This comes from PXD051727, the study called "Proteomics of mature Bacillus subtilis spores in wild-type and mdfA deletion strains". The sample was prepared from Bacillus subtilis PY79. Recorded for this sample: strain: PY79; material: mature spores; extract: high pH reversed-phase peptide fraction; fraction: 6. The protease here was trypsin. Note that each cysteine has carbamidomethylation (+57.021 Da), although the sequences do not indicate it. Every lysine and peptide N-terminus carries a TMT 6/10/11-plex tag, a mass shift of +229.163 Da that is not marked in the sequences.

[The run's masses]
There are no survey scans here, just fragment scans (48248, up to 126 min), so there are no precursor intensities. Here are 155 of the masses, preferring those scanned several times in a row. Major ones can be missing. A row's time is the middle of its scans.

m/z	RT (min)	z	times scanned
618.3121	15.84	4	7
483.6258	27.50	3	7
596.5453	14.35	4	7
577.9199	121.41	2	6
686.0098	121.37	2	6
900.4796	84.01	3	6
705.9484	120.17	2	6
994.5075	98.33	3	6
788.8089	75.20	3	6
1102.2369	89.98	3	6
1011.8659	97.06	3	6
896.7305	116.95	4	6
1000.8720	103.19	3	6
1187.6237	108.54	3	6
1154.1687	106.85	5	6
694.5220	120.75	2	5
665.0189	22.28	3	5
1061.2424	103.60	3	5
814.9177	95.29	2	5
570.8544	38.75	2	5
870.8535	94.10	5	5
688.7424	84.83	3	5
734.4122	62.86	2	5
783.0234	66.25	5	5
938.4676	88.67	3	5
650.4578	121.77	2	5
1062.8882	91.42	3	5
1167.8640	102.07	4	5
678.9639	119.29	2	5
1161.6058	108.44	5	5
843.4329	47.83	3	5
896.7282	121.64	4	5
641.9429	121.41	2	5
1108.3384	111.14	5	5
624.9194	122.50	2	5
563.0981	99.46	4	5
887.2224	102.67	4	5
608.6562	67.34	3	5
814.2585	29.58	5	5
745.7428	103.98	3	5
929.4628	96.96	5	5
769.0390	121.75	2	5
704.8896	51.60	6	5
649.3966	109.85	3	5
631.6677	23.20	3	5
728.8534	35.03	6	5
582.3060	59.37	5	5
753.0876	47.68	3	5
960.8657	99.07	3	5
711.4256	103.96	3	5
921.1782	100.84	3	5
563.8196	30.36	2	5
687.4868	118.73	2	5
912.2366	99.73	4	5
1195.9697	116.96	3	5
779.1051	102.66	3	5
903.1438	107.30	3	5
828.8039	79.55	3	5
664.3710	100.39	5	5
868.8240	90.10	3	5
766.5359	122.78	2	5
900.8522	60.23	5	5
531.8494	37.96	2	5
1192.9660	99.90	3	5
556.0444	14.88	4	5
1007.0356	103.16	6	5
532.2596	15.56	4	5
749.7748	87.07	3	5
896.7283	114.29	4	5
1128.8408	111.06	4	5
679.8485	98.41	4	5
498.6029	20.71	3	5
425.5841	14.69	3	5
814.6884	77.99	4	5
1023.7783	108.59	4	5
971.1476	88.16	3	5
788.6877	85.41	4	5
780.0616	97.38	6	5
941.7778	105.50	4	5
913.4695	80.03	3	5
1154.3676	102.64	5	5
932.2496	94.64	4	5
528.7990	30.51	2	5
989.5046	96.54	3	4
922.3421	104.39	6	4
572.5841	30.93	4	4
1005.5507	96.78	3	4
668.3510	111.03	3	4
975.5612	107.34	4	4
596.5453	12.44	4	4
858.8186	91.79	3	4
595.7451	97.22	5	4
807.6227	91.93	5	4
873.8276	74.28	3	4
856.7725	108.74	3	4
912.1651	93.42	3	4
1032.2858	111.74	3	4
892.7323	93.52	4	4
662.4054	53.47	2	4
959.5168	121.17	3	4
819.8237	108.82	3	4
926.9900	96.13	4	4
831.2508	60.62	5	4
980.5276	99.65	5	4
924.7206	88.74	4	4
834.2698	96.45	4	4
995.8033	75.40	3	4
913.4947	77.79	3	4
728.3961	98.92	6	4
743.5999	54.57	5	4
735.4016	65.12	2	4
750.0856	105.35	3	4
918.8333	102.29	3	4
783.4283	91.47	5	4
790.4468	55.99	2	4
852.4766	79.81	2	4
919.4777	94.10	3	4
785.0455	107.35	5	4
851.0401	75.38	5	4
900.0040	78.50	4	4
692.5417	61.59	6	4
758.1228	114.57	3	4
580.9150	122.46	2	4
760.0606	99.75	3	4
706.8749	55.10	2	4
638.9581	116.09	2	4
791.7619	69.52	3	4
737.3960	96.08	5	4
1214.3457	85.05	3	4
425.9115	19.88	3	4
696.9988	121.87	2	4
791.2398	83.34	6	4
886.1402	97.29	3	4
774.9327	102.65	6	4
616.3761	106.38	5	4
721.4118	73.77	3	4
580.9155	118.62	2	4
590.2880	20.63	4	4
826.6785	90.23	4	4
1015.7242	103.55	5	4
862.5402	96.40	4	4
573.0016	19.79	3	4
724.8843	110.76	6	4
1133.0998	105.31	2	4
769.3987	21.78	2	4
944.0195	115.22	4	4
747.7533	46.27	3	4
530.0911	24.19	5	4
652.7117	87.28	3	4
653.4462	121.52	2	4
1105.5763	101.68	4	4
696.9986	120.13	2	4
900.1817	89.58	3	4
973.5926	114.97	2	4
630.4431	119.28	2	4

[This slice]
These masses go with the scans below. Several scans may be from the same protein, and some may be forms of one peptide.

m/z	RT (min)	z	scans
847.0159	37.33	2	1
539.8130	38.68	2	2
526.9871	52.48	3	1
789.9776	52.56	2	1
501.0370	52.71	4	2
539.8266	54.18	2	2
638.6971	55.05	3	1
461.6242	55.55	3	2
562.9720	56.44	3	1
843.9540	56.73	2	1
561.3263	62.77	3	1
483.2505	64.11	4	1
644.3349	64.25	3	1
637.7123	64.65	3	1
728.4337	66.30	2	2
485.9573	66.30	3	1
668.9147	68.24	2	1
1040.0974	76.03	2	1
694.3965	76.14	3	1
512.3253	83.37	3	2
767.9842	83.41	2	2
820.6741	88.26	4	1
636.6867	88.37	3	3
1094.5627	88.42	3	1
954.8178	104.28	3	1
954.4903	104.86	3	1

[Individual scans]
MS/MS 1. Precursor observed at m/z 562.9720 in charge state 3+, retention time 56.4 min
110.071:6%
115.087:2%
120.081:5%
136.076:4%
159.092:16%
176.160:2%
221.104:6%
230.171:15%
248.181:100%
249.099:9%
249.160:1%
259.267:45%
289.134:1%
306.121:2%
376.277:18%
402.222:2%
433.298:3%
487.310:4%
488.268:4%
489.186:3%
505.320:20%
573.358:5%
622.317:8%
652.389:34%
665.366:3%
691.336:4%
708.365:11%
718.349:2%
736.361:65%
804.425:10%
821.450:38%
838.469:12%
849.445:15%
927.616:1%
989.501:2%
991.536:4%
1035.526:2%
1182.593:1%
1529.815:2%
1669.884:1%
Matched peaks: 376.277 is y1 +K, 505.320 is y2 +E, 652.389 is y3 +F, 838.469 is y4 +W, 622.317 is b4, 736.361 is b5 +N, 849.445 is b6 +I, 1035.526 is b7 +W, 1182.593 is b8 +F, 487.310 is y2-H2O, 821.450 is y4-NH3, 718.349 is b5-H2O, 708.365 is a5, 110.071 is immonium H, 120.081 is immonium F, 159.092 is immonium W, 230.171 is cleaved tag
Possible identities:
#1 Q[-17.0265]HGSNIWFEK (prob. 0.50)
#2 QHGSN[-17.0265]IWFEK (prob. 0.20)
These differ only in where the modification sits.
From: Isoleucine--tRNA ligase (ileS, Q45477), if the peptide is right

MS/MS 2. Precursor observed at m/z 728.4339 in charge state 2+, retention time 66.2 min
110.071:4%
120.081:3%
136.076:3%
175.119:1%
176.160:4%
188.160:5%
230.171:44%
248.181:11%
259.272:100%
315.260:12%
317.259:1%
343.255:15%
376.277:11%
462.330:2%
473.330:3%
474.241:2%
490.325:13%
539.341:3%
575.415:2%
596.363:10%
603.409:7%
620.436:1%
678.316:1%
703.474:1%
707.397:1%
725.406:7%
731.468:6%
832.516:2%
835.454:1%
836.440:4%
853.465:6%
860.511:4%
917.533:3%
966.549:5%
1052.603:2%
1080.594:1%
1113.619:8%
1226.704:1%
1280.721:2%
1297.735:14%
Matched peaks: 376.277 is y1 +K, 539.341 is y2 +Y, 596.363 is y3 +G, 725.406 is y4 +E, 853.465 is y5 +Q, 966.549 is y6 +L, 1113.619 is y7 +F, 343.255 is b1 +I, 490.325 is b2 +F, 603.409 is b3 +L, 731.468 is b4 +Q, 860.511 is b5 +E, 917.533 is b6 +G, 1080.594 is b7 +Y, 707.397 is y4-H2O, 835.454 is y5-H2O, 836.440 is y5-NH3, 315.260 is a1, 462.330 is a2, 575.415 is a3, 703.474 is a4, 832.516 is a5, 1052.603 is a7, 120.081 is immonium F, 136.076 is immonium Y, 230.171 is cleaved tag
Possible identities:
#1 IFLQEGYK (prob. 0.99)
From: Polyketide synthase PksL (pksL, Q05470)

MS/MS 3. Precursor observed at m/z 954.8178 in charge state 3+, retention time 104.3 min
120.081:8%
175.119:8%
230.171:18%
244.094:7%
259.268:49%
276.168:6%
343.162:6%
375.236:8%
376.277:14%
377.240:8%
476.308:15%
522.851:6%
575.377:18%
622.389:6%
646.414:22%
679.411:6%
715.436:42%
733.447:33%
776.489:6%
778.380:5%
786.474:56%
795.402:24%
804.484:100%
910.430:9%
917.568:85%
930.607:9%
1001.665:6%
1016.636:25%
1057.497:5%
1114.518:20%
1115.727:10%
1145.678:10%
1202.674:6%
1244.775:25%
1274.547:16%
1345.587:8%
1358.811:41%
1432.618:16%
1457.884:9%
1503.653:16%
Matched peaks: 175.119 is y1 +R, 276.168 is y2 +T, 375.236 is y3 +V, 795.402 is y6 +QYE, 910.430 is y7 +D, 1057.497 is y8 +F, 1114.518 is y9 +G, 1274.547 is y10 +C, 1345.587 is y11 +A, 1432.618 is y12 +S, 1503.653 is y13 +A, 377.240 is b1 +F, 476.308 is b2 +V, 575.377 is b3 +V, 646.414 is b4 +A, 733.447 is b5 +S, 804.484 is b6 +A, 917.568 is b7 +L, 1016.636 is b8 +V, 1145.678 is b9 +E, 778.380 is y6-NH3, 715.436 is b5-H2O, 786.474 is b6-H2O, 776.489 is a6, 244.094 is int(EN), 343.162 is int(VEN), 120.081 is immonium F, 230.171 is cleaved tag
Possible identities:
#1 FVVASALVENVASACGFDQYEVTR as its M+1 isotope (prob. 0.98)
From: Isoleucine--tRNA ligase (ileS, Q45477)

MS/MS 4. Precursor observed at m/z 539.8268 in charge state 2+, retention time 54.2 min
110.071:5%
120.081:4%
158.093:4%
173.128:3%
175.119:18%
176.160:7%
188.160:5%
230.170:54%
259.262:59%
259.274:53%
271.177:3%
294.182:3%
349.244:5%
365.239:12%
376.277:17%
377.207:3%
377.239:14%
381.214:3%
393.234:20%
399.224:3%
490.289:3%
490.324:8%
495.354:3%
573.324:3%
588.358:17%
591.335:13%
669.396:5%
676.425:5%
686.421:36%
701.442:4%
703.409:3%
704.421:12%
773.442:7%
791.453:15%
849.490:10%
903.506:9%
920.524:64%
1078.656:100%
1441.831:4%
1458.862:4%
Matched peaks: 175.119 is y1 +R, 686.421 is y6, 393.234 is b1 +Y, 490.289 is b2 +P, 591.335 is b3 +T, 704.421 is b4 +L, 791.453 is b5 +S, 158.093 is y1-NH3, 271.177 is y2-NH3, 669.396 is y6-NH3, 573.324 is b3-H2O, 773.442 is b5-H2O, 365.239 is a1, 676.425 is a4, 399.224 is int(PTLS), 230.170 is cleaved tag
Possible identities:
#1 YPTLSLR (prob. 0.99)
From: Isoleucine--tRNA ligase (ileS, Q45477)

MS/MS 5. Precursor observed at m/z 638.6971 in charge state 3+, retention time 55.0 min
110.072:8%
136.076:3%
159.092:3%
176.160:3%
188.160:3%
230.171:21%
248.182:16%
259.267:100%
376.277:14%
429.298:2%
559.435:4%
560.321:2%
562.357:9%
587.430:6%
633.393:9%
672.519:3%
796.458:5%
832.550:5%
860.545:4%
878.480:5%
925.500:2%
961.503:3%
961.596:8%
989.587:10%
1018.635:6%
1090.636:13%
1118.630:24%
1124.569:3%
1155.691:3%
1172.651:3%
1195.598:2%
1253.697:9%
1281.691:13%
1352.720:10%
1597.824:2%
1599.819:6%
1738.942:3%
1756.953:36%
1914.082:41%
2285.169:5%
Matched peaks: 376.277 is y1 +K, 562.357 is y2 +W, 633.393 is y3 +A, 796.458 is y4 +Y, 925.500 is y5 +E, 587.430 is b1 +K, 860.545 is b3 +LC, 989.587 is b4 +E, 1118.630 is b5 +E, 1281.691 is b6 +Y, 1352.720 is b7 +A, 559.435 is a1, 672.519 is a2, 832.550 is a3, 961.596 is a4, 1090.636 is a5, 1253.697 is a6, 1914.082 is parent, 136.076 is immonium Y, 159.092 is immonium W, 230.171 is cleaved tag
Possible identities:
#1 KLCEEYAWK (prob. 0.99)
From: Isoleucine--tRNA ligase (ileS, Q45477)

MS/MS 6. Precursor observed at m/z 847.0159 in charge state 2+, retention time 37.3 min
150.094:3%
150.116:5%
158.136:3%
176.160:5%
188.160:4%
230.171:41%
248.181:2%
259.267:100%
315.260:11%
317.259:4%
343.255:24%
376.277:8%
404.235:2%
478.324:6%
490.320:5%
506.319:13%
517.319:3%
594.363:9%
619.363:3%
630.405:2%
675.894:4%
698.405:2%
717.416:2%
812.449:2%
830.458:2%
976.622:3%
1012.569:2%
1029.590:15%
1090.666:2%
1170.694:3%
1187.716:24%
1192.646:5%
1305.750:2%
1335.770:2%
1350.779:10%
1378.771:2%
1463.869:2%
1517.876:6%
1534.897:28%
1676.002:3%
Matched peaks: 376.277 is y1 +K, 490.320 is y2 +N, 619.363 is y3 +E, 976.622 is y4 +K, 1090.666 is y5 +N, 1187.716 is y6 +P, 594.363 is y6^2, 1350.779 is y7 +Y, 675.894 is y7^2, 343.255 is b1 +L, 506.319 is b2 +Y, 717.416 is b4 +PN, 1170.694 is y6-NH3, 315.260 is a1, 478.324 is a2, 698.405 is int(PNKE), 812.449 is int(PNKEN), 230.171 is cleaved tag
Possible identities:
#1 LYPNKENK (prob. 0.99)
From: Isoleucine--tRNA ligase (ileS, Q45477)

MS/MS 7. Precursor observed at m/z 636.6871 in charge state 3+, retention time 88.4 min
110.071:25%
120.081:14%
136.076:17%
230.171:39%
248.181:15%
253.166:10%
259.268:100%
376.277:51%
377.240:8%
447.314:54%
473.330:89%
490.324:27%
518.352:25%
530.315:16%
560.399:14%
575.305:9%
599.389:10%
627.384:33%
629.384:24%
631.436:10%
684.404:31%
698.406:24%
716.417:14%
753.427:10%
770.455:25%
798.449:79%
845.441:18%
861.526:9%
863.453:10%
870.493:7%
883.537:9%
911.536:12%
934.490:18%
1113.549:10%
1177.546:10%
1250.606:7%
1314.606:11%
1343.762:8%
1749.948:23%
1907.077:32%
Matched peaks: 376.277 is y1 +K, 473.330 is y2 +P, 377.240 is b1 +F, 490.324 is b2 +L, 627.384 is b3 +H, 684.404 is b4 +G, 798.449 is b5 +N, 911.536 is b6 +L, 599.389 is a3, 770.455 is a5, 883.537 is a6, 110.071 is immonium H, 120.081 is immonium F, 230.171 is cleaved tag
Possible identities:
#1 FLHGNLFDFDPK (prob. 0.99)
From: Isoleucine--tRNA ligase (ileS, Q45477)

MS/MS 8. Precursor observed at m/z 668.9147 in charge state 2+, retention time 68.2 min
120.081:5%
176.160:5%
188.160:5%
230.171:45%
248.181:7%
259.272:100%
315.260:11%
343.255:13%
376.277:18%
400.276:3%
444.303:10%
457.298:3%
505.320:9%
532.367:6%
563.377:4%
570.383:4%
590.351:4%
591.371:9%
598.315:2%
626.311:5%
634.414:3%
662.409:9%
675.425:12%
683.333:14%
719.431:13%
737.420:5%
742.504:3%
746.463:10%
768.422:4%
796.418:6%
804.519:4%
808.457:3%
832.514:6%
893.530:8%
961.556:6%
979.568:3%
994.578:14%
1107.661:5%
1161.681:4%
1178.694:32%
Matched peaks: 376.277 is y1 +K, 505.320 is y2 +E, 675.425 is y4 +GI, 746.463 is y5 +A, 893.530 is y6 +F, 994.578 is y7 +T, 343.255 is b1 +L, 444.303 is b2 +T, 591.371 is b3 +F, 662.409 is b4 +A, 719.431 is b5 +G, 832.514 is b6 +I, 961.556 is b7 +E, 315.260 is a1, 563.377 is a3, 634.414 is a4, 804.519 is a6, 120.081 is immonium F, 230.171 is cleaved tag
Possible identities:
#1 LTFAGIEK (prob. 0.99)
From: Dihydrolipoyllysine-residue succinyltransferase component of 2-oxoglutarate dehydrogenase complex (odhB, P16263)

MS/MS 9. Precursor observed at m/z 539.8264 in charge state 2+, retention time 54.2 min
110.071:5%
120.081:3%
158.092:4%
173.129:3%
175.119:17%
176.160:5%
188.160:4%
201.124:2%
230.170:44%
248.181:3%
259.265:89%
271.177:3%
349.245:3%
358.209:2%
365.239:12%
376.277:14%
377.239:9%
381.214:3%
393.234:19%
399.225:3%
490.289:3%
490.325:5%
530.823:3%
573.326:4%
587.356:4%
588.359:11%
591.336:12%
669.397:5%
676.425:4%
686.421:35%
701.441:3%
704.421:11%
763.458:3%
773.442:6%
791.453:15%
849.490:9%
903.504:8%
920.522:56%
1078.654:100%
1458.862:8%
Same precursor as scan 4 and at about the same time. Recurring here: that scan's b1, b2, b3, b4, b5, y1 and y6.
Matched peaks: 175.119 is y1 +R, 686.421 is y6, 393.234 is b1 +Y, 490.289 is b2 +P, 591.336 is b3 +T, 704.421 is b4 +L, 791.453 is b5 +S, 158.092 is y1-NH3, 271.177 is y2-NH3, 358.209 is y3-NH3, 669.397 is y6-NH3, 573.326 is b3-H2O, 773.442 is b5-H2O, 365.239 is a1, 676.425 is a4, 763.458 is a5, 530.823 is parent-H2O^2, 1078.654 is parent, 399.225 is int(PTLS), 230.170 is cleaved tag
Possible identities:
#1 YPTLSLR (prob. 0.99)
From: Isoleucine--tRNA ligase (ileS, Q45477)

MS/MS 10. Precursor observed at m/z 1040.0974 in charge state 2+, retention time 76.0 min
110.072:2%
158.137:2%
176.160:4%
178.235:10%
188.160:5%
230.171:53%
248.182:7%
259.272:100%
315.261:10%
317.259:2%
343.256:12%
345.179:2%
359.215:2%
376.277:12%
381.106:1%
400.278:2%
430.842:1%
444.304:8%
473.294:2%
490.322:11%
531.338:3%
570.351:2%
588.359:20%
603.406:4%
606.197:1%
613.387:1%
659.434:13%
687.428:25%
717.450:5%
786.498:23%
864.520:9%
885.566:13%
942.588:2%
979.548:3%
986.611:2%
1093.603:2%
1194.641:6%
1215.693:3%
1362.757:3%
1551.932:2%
Matched peaks: 376.277 is y1 +K, 490.322 is y2 +N, 603.406 is y3 +L, 717.450 is y4 +N, 864.520 is y5 +F, 979.548 is y6 +D, 1194.641 is y8 +TN, 343.256 is b1 +L, 444.304 is b2 +T, 531.338 is b3 +S, 588.359 is b4 +G, 687.428 is b5 +V, 786.498 is b6 +V, 885.566 is b7 +V, 986.611 is b8 +T, 1215.693 is b10 +ND, 1362.757 is b11 +F, 473.294 is y2-NH3, 570.351 is b4-H2O, 315.261 is a1, 659.434 is a5, 345.179 is int(TSGV), 230.171 is cleaved tag
Possible identities:
#1 LTSGVVVTNDFNLNK (prob. 0.99)
From: Uncharacterized PIN and TRAM-domain containing protein YacL (yacL, Q06754)

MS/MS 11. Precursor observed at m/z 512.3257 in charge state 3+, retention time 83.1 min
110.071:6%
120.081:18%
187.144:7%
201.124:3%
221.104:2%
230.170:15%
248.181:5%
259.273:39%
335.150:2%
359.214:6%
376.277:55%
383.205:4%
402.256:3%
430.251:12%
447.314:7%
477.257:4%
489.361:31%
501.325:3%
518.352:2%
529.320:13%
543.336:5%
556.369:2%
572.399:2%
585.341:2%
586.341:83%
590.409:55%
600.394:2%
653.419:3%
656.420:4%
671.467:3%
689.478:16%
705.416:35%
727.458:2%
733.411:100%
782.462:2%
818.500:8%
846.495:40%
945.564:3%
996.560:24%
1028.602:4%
Matched peaks: 376.277 is y1 +K, 489.361 is y2 +I, 590.409 is y3 +T, 689.478 is y4 +V, 359.214 is b1 +E, 430.251 is b2 +A, 529.320 is b3 +V, 586.341 is b4 +G, 733.411 is b5 +F, 846.495 is b6 +L, 945.564 is b7 +V, 572.399 is y3-H2O, 671.467 is y4-H2O, 1028.602 is b8-H2O, 402.256 is a2, 501.325 is a3, 705.416 is a5, 818.500 is a6, 201.124 is int(VT), 120.081 is immonium F, 230.170 is cleaved tag
Possible identities:
#1 EAVGFLVTIK (prob. 0.99)
From: Dihydrolipoyllysine-residue succinyltransferase component of 2-oxoglutarate dehydrogenase complex (odhB, P16263)

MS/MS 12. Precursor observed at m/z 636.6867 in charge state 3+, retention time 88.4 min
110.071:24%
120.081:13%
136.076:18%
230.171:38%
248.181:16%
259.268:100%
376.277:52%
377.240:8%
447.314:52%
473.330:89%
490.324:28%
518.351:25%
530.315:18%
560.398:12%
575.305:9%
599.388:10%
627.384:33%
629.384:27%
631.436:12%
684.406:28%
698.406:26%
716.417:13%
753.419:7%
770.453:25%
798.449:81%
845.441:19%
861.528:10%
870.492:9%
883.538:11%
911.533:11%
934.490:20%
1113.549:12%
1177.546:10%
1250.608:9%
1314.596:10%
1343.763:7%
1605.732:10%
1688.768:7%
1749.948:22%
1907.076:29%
Same precursor as scan 7 and at about the same time. Recurring here: scan 7's b1, b2, b3, b4, b5, b6, y1 and y2.
Matched peaks: 376.277 is y1 +K, 473.330 is y2 +P, 377.240 is b1 +F, 490.324 is b2 +L, 627.384 is b3 +H, 684.406 is b4 +G, 798.449 is b5 +N, 911.533 is b6 +L, 599.388 is a3, 770.453 is a5, 883.538 is a6, 110.071 is immonium H, 120.081 is immonium F, 230.171 is cleaved tag
Possible identities:
#1 FLHGNLFDFDPK (prob. 0.99)
From: Isoleucine--tRNA ligase (ileS, Q45477)

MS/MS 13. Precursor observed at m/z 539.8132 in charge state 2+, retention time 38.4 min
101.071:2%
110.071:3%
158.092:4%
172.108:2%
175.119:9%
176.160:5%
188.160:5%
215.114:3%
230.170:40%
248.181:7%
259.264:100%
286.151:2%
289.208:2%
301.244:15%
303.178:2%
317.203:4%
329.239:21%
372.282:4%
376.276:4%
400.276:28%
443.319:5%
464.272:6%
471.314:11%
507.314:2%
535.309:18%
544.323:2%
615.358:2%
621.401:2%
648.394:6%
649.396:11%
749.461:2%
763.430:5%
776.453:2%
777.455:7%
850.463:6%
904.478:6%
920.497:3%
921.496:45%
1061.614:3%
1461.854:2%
Matched peaks: 175.119 is y1 +R, 303.178 is y3 +AG, 544.323 is y5 +IQ, 615.358 is y6 +A, 317.203 is b1 +S, 464.272 is b2 +F, 535.309 is b3 +A, 648.394 is b4 +I, 776.453 is b5 +Q, 158.092 is y1-NH3, 215.114 is y2-NH3, 286.151 is y3-NH3, 289.208 is a1, 507.314 is a3, 101.071 is immonium Q, 230.170 is cleaved tag
Possible identities:
#1 SFAIQAGR (prob. 0.99)
From: Ribonuclease Y (rny, O31774)

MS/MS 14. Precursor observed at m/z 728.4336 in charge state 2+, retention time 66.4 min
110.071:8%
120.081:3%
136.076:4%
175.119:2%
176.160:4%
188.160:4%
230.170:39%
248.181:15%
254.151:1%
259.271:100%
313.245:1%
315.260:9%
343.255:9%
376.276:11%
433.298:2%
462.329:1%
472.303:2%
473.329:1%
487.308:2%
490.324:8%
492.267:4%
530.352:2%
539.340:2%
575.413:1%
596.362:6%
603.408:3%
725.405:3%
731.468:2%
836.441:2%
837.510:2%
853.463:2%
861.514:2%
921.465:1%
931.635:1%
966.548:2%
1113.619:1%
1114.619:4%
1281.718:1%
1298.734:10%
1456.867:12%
Same precursor as scan 2 and at about the same time. Shared peaks include that scan's b4, y1, y2, y3, y4, y5, y6 and y7.
Matched peaks: 376.276 is y1 +K, 539.340 is y2 +Y, 596.362 is y3 +G, 725.405 is y4 +E, 853.463 is y5 +Q, 966.548 is y6 +L, 1113.619 is y7 +F, 343.255 is b1 +I, 490.324 is b2 +F, 603.408 is b3 +L, 731.468 is b4 +Q, 836.441 is y5-NH3, 315.260 is a1, 462.329 is a2, 575.413 is a3, 120.081 is immonium F, 136.076 is immonium Y, 230.170 is cleaved tag
Possible identities:
#1 IFLQEGYK (prob. 0.99)
From: Polyketide synthase PksL (pksL, Q05470)

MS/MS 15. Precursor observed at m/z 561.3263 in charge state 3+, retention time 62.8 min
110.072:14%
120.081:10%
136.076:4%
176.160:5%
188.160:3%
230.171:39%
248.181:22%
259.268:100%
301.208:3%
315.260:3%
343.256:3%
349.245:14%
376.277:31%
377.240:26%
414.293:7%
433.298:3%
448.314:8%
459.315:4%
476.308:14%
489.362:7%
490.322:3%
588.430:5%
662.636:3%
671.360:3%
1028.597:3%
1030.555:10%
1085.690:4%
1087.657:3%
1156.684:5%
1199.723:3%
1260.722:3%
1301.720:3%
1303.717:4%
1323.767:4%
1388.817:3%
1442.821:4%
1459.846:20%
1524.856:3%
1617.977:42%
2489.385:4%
Matched peaks: 376.277 is y1 +K, 489.362 is y2 +L, 588.430 is y3 +V, 377.240 is b1 +F, 1030.555 is b7-CH4SO, 349.245 is a1, 120.081 is immonium F, 230.171 is cleaved tag
Possible identities:
#1 FM[+15.9949]ALRDDVLK (prob. 0.99)
From: Isoleucine--tRNA ligase (ileS, Q45477)

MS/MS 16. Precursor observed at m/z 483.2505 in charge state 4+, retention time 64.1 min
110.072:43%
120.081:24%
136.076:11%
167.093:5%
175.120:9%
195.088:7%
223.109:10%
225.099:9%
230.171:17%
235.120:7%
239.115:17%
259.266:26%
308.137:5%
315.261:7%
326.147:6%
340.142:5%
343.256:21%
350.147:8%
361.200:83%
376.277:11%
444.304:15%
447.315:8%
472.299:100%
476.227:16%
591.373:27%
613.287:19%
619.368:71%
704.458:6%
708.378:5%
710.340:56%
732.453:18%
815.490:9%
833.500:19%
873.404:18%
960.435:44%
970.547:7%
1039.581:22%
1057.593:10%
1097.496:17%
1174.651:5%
Matched peaks: 175.120 is y1 +R, 361.200 is y2 +W, 476.227 is y3 +D, 613.287 is y4 +H, 710.340 is y5 +P, 873.404 is y6 +Y, 960.435 is y7 +S, 1097.496 is y8 +H, 343.256 is b1 +L, 472.299 is b2 +E, 619.368 is b3 +F, 732.453 is b4 +I, 833.500 is b5 +T, 1057.593 is b7 +HS, 815.490 is b5-H2O, 1039.581 is b7-H2O, 315.261 is a1, 444.304 is a2, 591.373 is a3, 704.458 is a4, 225.099 is int(HS), 235.120 is int(PH), 239.115 is int(TH), 308.137 is int(THS-H2O), 326.147 is int(THS), 350.147 is int(PHD), 110.072 is immonium H, 120.081 is immonium F, 136.076 is immonium Y, 230.171 is cleaved tag
Possible identities:
#1 LEFITHSYPHDWR (prob. 0.99)
From: Isoleucine--tRNA ligase (ileS, Q45477)

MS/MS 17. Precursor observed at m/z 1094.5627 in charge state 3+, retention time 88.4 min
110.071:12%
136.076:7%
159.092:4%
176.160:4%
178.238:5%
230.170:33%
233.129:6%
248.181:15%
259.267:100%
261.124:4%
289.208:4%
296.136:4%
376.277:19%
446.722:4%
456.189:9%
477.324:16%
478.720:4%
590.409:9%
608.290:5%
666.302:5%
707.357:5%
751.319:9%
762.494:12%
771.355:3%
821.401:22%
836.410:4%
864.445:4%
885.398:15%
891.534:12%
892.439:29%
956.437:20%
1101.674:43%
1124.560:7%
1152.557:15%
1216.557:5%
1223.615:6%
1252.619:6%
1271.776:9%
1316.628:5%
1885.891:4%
Matched peaks: 376.277 is y1 +K, 477.324 is y2 +T, 590.409 is y3 +L, 762.494 is y5 +TA, 891.534 is y6 +E, 1101.674 is y8 +PI, 1271.776 is y10 +GL, 608.290 is b4, 771.355 is b5 +Y, 885.398 is b6 +N, 956.437 is b7 +A, 1216.557 is b9 +PY, 707.357 is b5-CH4SO, 821.401 is b6-CH4SO, 892.439 is b7-CH4SO, 1152.557 is b9-CH4SO, 289.208 is a1, 296.136 is int(THG), 456.189 is int(PGWD), 110.071 is immonium H, 136.076 is immonium Y, 159.092 is immonium W, 230.170 is cleaved tag
Possible identities:
#1 SM[+15.9949]SGYNAPYVPGWDTHGLPIETALTK as its M+2 isotope (prob. 0.90)
From: Isoleucine--tRNA ligase (ileS, Q45477)

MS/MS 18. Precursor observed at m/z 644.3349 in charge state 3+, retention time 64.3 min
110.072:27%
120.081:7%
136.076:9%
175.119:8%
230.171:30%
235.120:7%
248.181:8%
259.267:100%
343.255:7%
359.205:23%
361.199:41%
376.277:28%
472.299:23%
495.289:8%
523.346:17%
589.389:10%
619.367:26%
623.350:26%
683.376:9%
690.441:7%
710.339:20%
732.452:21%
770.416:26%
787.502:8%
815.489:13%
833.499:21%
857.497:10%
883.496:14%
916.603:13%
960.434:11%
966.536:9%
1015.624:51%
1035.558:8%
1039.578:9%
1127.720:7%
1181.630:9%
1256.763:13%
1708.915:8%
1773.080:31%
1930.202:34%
Matched peaks: 175.119 is y1 +R, 361.199 is y2 +W, 710.339 is y5 +PHD, 960.434 is y7 +SY, 343.255 is b1 +L, 472.299 is b2 +E, 619.367 is b3 +F, 732.452 is b4 +I, 833.499 is b5 +T, 815.489 is b5-H2O, 1039.578 is b7-H2O, 110.072 is immonium H, 120.081 is immonium F, 136.076 is immonium Y, 230.171 is cleaved tag
Possible identities:
#1 LEFITHSYPHDWR as its M+1 isotope (prob. 0.99)
From: Isoleucine--tRNA ligase (ileS, Q45477)

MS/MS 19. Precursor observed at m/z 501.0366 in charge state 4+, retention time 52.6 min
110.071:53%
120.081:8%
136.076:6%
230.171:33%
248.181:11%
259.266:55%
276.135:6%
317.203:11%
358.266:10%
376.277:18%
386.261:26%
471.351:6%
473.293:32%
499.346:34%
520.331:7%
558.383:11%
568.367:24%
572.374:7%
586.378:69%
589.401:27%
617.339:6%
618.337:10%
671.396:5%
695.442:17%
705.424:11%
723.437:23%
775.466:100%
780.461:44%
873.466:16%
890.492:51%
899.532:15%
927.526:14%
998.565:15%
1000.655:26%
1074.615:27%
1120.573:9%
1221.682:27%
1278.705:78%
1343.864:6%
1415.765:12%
Matched peaks: 376.277 is y1 +K, 589.401 is y3 +GR, 775.466 is y5 +GE, 890.492 is y6 +D, 1074.615 is y8 +AL, 1221.682 is y9 +F, 1278.705 is y10 +G, 1415.765 is y11 +H, 386.261 is b2 +GV, 499.346 is b3 +L, 586.378 is b4 +S, 723.437 is b5 +H, 780.461 is b6 +G, 927.526 is b7 +F, 998.565 is b8 +A, 572.374 is y3-NH3, 873.466 is y6-NH3, 568.367 is b4-H2O, 705.424 is b5-H2O, 358.266 is a2, 471.351 is a3, 558.383 is a4, 695.442 is a5, 899.532 is a7, 276.135 is int(GFA), 110.071 is immonium H, 120.081 is immonium F, 230.171 is cleaved tag
Possible identities:
#1 GVLSHGFALDGEGRK (prob. 0.99)
From: Isoleucine--tRNA ligase (ileS, Q45477)

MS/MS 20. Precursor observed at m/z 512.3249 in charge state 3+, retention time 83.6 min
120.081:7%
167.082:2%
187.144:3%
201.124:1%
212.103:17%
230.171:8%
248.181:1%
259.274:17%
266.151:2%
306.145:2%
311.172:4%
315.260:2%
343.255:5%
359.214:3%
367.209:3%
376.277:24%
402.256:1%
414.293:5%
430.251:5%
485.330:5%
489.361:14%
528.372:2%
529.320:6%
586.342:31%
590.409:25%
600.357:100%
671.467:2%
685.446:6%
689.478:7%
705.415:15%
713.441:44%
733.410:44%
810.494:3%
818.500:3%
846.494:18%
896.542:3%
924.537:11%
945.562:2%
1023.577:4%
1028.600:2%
Same precursor as scan 11. Recurring here: scan 11's b4, b5, b6, b7, y1, y2, y3 and y4.
Matched peaks: 376.277 is y1 +K, 489.361 is y2 +I, 590.409 is y3 +T, 689.478 is y4 +V, 359.214 is b1 +E, 430.251 is b2 +A, 529.320 is b3 +V, 586.342 is b4 +G, 733.410 is b5 +F, 846.494 is b6 +L, 945.562 is b7 +V, 671.467 is y4-H2O, 1028.600 is b8-H2O, 402.256 is a2, 705.415 is a5, 818.500 is a6, 201.124 is int(VT), 120.081 is immonium F, 230.171 is cleaved tag
Possible identities:
#1 EAVGFLVTIK (prob. 0.99)
From: Dihydrolipoyllysine-residue succinyltransferase component of 2-oxoglutarate dehydrogenase complex (odhB, P16263)

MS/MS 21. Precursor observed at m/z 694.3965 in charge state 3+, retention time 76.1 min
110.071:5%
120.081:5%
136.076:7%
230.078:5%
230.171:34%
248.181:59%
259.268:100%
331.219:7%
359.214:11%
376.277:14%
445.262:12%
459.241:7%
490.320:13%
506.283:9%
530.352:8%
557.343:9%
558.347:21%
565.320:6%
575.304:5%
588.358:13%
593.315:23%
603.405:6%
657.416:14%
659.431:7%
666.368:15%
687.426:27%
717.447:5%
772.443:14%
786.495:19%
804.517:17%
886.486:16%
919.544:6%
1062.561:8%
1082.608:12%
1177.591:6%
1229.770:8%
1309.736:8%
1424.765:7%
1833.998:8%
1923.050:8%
Matched peaks: 376.277 is y1 +K, 490.320 is y2 +N, 603.405 is y3 +L, 717.447 is y4 +N, 588.358 is b4, 687.426 is b5 +V, 786.495 is b6 +V, 659.431 is a5, 120.081 is immonium F, 230.171 is cleaved tag
Possible identities:
#1 LTSGVVVTN[+0.9840]DFNLNK as its M+1 isotope (prob. 0.80)
#2 LTSGVVVTNDFNLNK as its M+2 isotope (prob. 0.05)
The extra dalton could be deamidation or an isotope peak.
From: Uncharacterized PIN and TRAM-domain containing protein YacL (yacL, Q06754)

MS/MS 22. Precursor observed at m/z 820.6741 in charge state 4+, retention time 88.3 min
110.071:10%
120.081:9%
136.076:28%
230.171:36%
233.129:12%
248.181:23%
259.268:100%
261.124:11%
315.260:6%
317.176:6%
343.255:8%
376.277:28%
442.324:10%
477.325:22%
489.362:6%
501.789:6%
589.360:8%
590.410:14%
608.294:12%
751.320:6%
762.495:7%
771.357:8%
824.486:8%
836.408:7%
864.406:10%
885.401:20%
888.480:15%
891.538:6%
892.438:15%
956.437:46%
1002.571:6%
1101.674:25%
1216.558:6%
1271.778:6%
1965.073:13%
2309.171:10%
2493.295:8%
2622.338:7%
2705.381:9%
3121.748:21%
Matched peaks: 376.277 is y1 +K, 477.325 is y2 +T, 590.410 is y3 +L, 762.495 is y5 +TA, 891.538 is y6 +E, 1101.674 is y8 +PI, 1271.778 is y10 +GL, 1965.073 is y16, 608.294 is b4, 771.357 is b5 +Y, 885.401 is b6 +N, 956.437 is b7 +A, 1216.558 is b9 +PY, 892.438 is b7-CH4SO, 233.129 is int(PY-CO), 261.124 is int(PY), 110.071 is immonium H, 136.076 is immonium Y, 230.171 is cleaved tag
Possible identities:
#1 SM[+15.9949]SGYNAPYVPGWDTHGLPIETALTK (prob. 0.99)
From: Isoleucine--tRNA ligase (ileS, Q45477)

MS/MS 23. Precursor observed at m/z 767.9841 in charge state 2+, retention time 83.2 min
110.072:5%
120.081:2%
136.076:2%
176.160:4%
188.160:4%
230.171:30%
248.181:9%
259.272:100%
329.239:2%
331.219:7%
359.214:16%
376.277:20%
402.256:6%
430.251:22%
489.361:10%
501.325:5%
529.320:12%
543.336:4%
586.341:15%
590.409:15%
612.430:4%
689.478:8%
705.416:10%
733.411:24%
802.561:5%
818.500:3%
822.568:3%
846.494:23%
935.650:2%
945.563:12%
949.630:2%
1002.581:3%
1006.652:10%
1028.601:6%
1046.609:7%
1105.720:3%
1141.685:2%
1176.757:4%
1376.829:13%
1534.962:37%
Same neutral mass as scan 20, at another charge and at about the same time. Shared peaks include scan 20's b4, b5, b6, b7, y1, y2, y3 and y4.
Matched peaks: 376.277 is y1 +K, 489.361 is y2 +I, 590.409 is y3 +T, 689.478 is y4 +V, 802.561 is y5 +L, 949.630 is y6 +F, 1006.652 is y7 +G, 1105.720 is y8 +V, 1176.757 is y9 +A, 359.214 is b1 +E, 430.251 is b2 +A, 529.320 is b3 +V, 586.341 is b4 +G, 733.411 is b5 +F, 846.494 is b6 +L, 945.563 is b7 +V, 1046.609 is b8 +T, 1028.601 is b8-H2O, 1141.685 is b9-H2O, 331.219 is a1, 402.256 is a2, 501.325 is a3, 705.416 is a5, 818.500 is a6, 1534.962 is parent, 120.081 is immonium F, 230.171 is cleaved tag
Possible identities:
#1 EAVGFLVTIK (prob. 0.99)
From: Dihydrolipoyllysine-residue succinyltransferase component of 2-oxoglutarate dehydrogenase complex (odhB, P16263)

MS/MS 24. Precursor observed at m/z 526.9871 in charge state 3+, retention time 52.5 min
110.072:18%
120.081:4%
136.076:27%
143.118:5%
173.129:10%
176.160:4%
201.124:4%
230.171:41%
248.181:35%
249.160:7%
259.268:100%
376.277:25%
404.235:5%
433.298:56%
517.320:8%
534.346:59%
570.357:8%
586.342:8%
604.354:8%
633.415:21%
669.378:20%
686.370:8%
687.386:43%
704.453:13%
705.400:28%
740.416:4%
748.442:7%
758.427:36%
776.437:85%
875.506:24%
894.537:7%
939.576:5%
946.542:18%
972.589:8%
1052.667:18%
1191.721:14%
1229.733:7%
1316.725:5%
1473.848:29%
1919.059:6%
Matched peaks: 376.277 is y1 +K, 433.298 is y2 +G, 534.346 is y3 +T, 633.415 is y4 +V, 704.453 is y5 +A, 404.235 is b2 +SS, 517.320 is b3 +L, 604.354 is b4 +S, 705.400 is b5 +T, 776.437 is b6 +A, 875.506 is b7 +V, 946.542 is b8 +A, 586.342 is b4-H2O, 687.386 is b5-H2O, 758.427 is b6-H2O, 748.442 is a6, 173.129 is int(SL-CO), 201.124 is int(SL), 230.171 is cleaved tag
Possible identities:
#1 SSLSTAVAVTGK (prob. 0.99)
From: Isoleucine--tRNA ligase (ileS, Q45477)

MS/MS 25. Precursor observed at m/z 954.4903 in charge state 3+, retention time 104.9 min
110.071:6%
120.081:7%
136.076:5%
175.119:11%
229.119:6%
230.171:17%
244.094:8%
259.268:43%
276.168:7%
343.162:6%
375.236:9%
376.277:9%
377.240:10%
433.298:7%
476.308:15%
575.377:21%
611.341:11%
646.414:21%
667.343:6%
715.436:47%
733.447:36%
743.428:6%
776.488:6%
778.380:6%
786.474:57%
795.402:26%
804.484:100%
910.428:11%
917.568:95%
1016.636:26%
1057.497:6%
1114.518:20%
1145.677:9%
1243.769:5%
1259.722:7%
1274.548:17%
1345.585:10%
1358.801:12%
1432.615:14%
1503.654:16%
Matched peaks: 175.119 is y1 +R, 276.168 is y2 +T, 375.236 is y3 +V, 667.343 is y5 +YE, 795.402 is y6 +Q, 910.428 is y7 +D, 1057.497 is y8 +F, 1114.518 is y9 +G, 1274.548 is y10 +C, 1345.585 is y11 +A, 1432.615 is y12 +S, 1503.654 is y13 +A, 377.240 is b1 +F, 476.308 is b2 +V, 575.377 is b3 +V, 646.414 is b4 +A, 733.447 is b5 +S, 804.484 is b6 +A, 917.568 is b7 +L, 1016.636 is b8 +V, 1145.677 is b9 +E, 1259.722 is b10 +N, 1358.801 is b11 +V, 778.380 is y6-NH3, 715.436 is b5-H2O, 786.474 is b6-H2O, 776.488 is a6, 229.119 is int(VE), 244.094 is int(EN), 343.162 is int(VEN), 120.081 is immonium F, 136.076 is immonium Y, 230.171 is cleaved tag
Possible identities:
#1 FVVASALVENVASACGFDQYEVTR (prob. 0.90)
From: Isoleucine--tRNA ligase (ileS, Q45477)

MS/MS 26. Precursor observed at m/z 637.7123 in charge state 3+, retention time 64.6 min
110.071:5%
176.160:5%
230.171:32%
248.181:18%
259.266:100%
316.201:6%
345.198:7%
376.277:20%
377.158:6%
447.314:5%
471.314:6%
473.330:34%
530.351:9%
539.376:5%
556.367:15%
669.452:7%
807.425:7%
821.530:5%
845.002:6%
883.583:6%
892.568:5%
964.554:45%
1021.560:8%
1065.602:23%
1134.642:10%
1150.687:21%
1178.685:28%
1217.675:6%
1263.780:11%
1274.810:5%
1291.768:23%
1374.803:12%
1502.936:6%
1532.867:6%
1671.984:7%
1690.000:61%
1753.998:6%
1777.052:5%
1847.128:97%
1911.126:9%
Matched peaks: 376.277 is y1 +K, 473.330 is y2 +P, 345.198 is b1 +D, 964.554 is b4 +FKD, 1065.602 is b5 +T, 1178.685 is b6 +L, 1291.768 is b7 +L, 556.367 is y3-CH4SO, 669.452 is y4-CH4SO, 883.583 is y6-CH4SO, 1502.936 is y9-CH4SO, 1374.803 is b8-CH4SO, 821.530 is a3, 1150.687 is a6, 1263.780 is a7, 1911.126 is parent, 230.171 is cleaved tag
Possible identities:
#1 DFKDTLLM[+15.9949]PK (prob. 0.99)
From: Isoleucine--tRNA ligase (ileS, Q45477)

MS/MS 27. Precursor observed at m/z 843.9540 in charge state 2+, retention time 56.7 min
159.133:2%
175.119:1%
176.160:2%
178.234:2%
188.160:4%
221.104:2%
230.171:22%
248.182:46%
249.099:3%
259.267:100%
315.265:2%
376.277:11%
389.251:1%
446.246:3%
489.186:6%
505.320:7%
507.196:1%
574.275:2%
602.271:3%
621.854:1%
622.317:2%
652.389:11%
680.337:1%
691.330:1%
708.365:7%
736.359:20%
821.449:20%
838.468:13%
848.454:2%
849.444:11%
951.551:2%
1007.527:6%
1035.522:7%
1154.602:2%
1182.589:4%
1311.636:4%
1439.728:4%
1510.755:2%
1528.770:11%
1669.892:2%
Matched peaks: 376.277 is y1 +K, 505.320 is y2 +E, 652.389 is y3 +F, 838.468 is y4 +W, 951.551 is y5 +I, 622.317 is b4, 736.359 is b5 +N, 849.444 is b6 +I, 1035.522 is b7 +W, 1182.589 is b8 +F, 1311.636 is b9 +E, 821.449 is y4-NH3, 708.365 is a5, 1007.527 is a7, 1154.602 is a8, 230.171 is cleaved tag
Possible identities:
#1 Q[-17.0265]HGSNIWFEK (prob. 0.40)
#2 QHGSN[-17.0265]IWFEK (prob. 0.30)
These differ only in where the modification sits.
From: Isoleucine--tRNA ligase (ileS, Q45477), if the peptide is right

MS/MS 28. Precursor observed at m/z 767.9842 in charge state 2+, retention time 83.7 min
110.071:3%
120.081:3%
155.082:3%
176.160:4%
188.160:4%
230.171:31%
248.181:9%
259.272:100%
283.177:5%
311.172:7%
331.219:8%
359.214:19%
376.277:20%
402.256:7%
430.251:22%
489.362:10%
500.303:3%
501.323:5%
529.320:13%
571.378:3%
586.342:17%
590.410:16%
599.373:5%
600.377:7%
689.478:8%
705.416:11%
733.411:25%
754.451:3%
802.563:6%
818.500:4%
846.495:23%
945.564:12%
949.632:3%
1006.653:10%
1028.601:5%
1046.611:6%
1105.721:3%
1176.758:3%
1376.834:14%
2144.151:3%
Same precursor as scan 23. Shared peaks include scan 23's y2, y3, y4, y5, y6, y7, y8 and y9.
Matched peaks: 376.277 is y1 +K, 489.362 is y2 +I, 590.410 is y3 +T, 689.478 is y4 +V, 802.563 is y5 +L, 949.632 is y6 +F, 1006.653 is y7 +G, 1105.721 is y8 +V, 1176.758 is y9 +A, 359.214 is b1 +E, 430.251 is b2 +A, 529.320 is b3 +V, 586.342 is b4 +G, 733.411 is b5 +F, 846.495 is b6 +L, 945.564 is b7 +V, 1046.611 is b8 +T, 1028.601 is b8-H2O, 331.219 is a1, 402.256 is a2, 501.323 is a3, 705.416 is a5, 818.500 is a6, 120.081 is immonium F, 230.171 is cleaved tag
Possible identities:
#1 EAVGFLVTIK (prob. 0.99)
From: Dihydrolipoyllysine-residue succinyltransferase component of 2-oxoglutarate dehydrogenase complex (odhB, P16263)

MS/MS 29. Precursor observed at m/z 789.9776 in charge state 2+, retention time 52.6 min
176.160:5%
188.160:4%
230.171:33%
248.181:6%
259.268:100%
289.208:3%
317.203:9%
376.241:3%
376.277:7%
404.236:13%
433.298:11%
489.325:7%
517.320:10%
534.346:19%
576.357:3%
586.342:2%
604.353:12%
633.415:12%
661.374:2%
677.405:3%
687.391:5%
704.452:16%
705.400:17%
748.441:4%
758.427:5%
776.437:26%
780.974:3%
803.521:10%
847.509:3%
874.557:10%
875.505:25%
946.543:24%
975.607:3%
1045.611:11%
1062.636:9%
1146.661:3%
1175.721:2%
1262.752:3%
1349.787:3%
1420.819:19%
Same neutral mass as scan 24, in a different charge state and at about the same time. Recurring here: scan 24's b6, b7, b8, y1, y2, y3, y4 and y5.
Matched peaks: 376.277 is y1 +K, 433.298 is y2 +G, 534.346 is y3 +T, 633.415 is y4 +V, 704.452 is y5 +A, 803.521 is y6 +V, 874.557 is y7 +A, 975.607 is y8 +T, 1062.636 is y9 +S, 1175.721 is y10 +L, 1262.752 is y11 +S, 317.203 is b1 +S, 404.236 is b2 +S, 517.320 is b3 +L, 604.353 is b4 +S, 705.400 is b5 +T, 776.437 is b6 +A, 875.505 is b7 +V, 946.543 is b8 +A, 1045.611 is b9 +V, 1146.661 is b10 +T, 586.342 is b4-H2O, 687.391 is b5-H2O, 758.427 is b6-H2O, 289.208 is a1, 376.241 is a2, 489.325 is a3, 576.357 is a4, 677.405 is a5, 748.441 is a6, 847.509 is a7, 780.974 is parent-H2O^2, 230.171 is cleaved tag
Possible identities:
#1 SSLSTAVAVTGK (prob. 0.99)
From: Isoleucine--tRNA ligase (ileS, Q45477)

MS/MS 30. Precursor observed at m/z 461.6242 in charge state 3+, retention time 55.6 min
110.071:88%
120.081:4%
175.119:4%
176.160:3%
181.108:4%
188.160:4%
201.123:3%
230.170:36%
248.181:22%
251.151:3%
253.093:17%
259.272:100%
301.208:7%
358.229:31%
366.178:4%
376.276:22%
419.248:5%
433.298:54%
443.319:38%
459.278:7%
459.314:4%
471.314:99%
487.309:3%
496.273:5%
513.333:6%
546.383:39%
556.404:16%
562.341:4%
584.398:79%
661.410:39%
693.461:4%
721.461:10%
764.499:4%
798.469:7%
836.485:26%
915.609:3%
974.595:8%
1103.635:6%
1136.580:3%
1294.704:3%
Matched peaks: 376.276 is y1 +K, 433.298 is y2 +G, 546.383 is y3 +I, 661.410 is y4 +D, 798.469 is y5 +H, 301.208 is b1 +A, 358.229 is b2 +G, 471.314 is b3 +L, 584.398 is b4 +L, 721.461 is b5 +H, 836.485 is b6 +D, 443.319 is a3, 556.404 is a4, 693.461 is a5, 251.151 is int(LH), 253.093 is int(HD), 366.178 is int(LHD), 110.071 is immonium H, 230.170 is cleaved tag
Possible identities:
#1 AGLLHDIGK as its M+1 isotope (prob. 0.99)
From: Ribonuclease Y (rny, O31774)

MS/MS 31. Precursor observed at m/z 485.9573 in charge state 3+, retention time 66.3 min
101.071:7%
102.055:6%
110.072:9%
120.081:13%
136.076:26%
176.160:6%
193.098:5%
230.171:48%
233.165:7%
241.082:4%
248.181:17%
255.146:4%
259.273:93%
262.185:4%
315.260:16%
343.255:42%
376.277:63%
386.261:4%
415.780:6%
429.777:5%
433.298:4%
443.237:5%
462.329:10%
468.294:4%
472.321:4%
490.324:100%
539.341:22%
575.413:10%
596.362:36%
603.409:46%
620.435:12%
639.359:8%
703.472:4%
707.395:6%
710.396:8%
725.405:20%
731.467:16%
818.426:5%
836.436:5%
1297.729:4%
Same neutral mass as scan 14, in a different charge state and at about the same time. Recurring here: scan 14's b1, b2, b3, b4, y1, y2, y3 and y4.
Matched peaks: 376.277 is y1 +K, 539.341 is y2 +Y, 596.362 is y3 +G, 725.405 is y4 +E, 343.255 is b1 +I, 490.324 is b2 +F, 603.409 is b3 +L, 731.467 is b4 +Q, 707.395 is y4-H2O, 836.436 is y5-NH3, 315.260 is a1, 462.329 is a2, 575.413 is a3, 703.472 is a4, 101.071 is immonium Q, 102.055 is immonium E, 120.081 is immonium F, 136.076 is immonium Y, 230.171 is cleaved tag
Possible identities:
#1 IFLQEGYK (prob. 0.99)
From: Polyketide synthase PksL (pksL, Q05470)

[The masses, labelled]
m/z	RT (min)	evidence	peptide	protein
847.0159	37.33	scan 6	LYPNKENK	ileS
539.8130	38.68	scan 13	SFAIQAGR	rny
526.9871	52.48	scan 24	SSLSTAVAVTGK	ileS
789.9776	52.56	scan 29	SSLSTAVAVTGK	ileS
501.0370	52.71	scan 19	GVLSHGFALDGEGRK	ileS
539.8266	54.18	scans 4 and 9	YPTLSLR	ileS
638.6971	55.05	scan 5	KLCEEYAWK	ileS
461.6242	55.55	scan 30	AGLLHDIGK as its M+1 isotope	rny
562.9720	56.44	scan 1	Q[-17.0265]HGSNIWFEK (uncertain)	ileS, if the peptide is right
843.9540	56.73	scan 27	Q[-17.0265]HGSNIWFEK (only a guess)	ileS, if the peptide is right
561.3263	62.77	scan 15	FM[+15.9949]ALRDDVLK	ileS
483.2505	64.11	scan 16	LEFITHSYPHDWR	ileS
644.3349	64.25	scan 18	LEFITHSYPHDWR as its M+1 isotope	ileS
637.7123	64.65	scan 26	DFKDTLLM[+15.9949]PK	ileS
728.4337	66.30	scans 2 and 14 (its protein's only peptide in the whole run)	IFLQEGYK	pksL (rests on one peptide)
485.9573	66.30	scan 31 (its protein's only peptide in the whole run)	IFLQEGYK	pksL (rests on one peptide)
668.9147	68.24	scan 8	LTFAGIEK	odhB
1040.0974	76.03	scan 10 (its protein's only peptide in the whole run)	LTSGVVVTNDFNLNK	yacL (rests on one peptide)
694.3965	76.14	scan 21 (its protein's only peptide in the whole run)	LTSGVVVTN[+0.9840]DFNLNK as its M+1 isotope (uncertain)	yacL (rests on one peptide)
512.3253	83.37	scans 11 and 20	EAVGFLVTIK	odhB
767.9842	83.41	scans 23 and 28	EAVGFLVTIK	odhB
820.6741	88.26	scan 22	SM[+15.9949]SGYNAPYVPGWDTHGLPIETALTK	ileS
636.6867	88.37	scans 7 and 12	FLHGNLFDFDPK	ileS
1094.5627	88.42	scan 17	SM[+15.9949]SGYNAPYVPGWDTHGLPIETALTK as its M+2 isotope	ileS
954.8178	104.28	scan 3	FVVASALVENVASACGFDQYEVTR as its M+1 isotope	ileS
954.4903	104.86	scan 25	FVVASALVENVASACGFDQYEVTR	ileS

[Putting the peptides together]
- Scans 3, 4, 5, 6, 7, 9, 12, 15, 16, 17, 18, 19, 22, 24, 25, 26 and 29: 11 peptides of Isoleucine--tRNA ligase (ileS, Q45477). These scans cover residues 2-11, 82-107, 123-131, 262-285, 386-398, 564-575, 580-594, 653-664, 802-811, 832-839 and 904-910 of its 921 residues. Scans 1 and 27 may belong here too.
- Scans 8, 11, 20, 23 and 28: 2 peptides of Dihydrolipoyllysine-residue succinyltransferase component of 2-oxoglutarate dehydrogenase complex (odhB, P16263). These scans cover residues 301-308 and 395-404 of its 417 residues.
- Scans 13 and 30: 2 peptides of Ribonuclease Y (rny, O31774). These scans cover residues 364-372 and 461-468 of its 520 residues.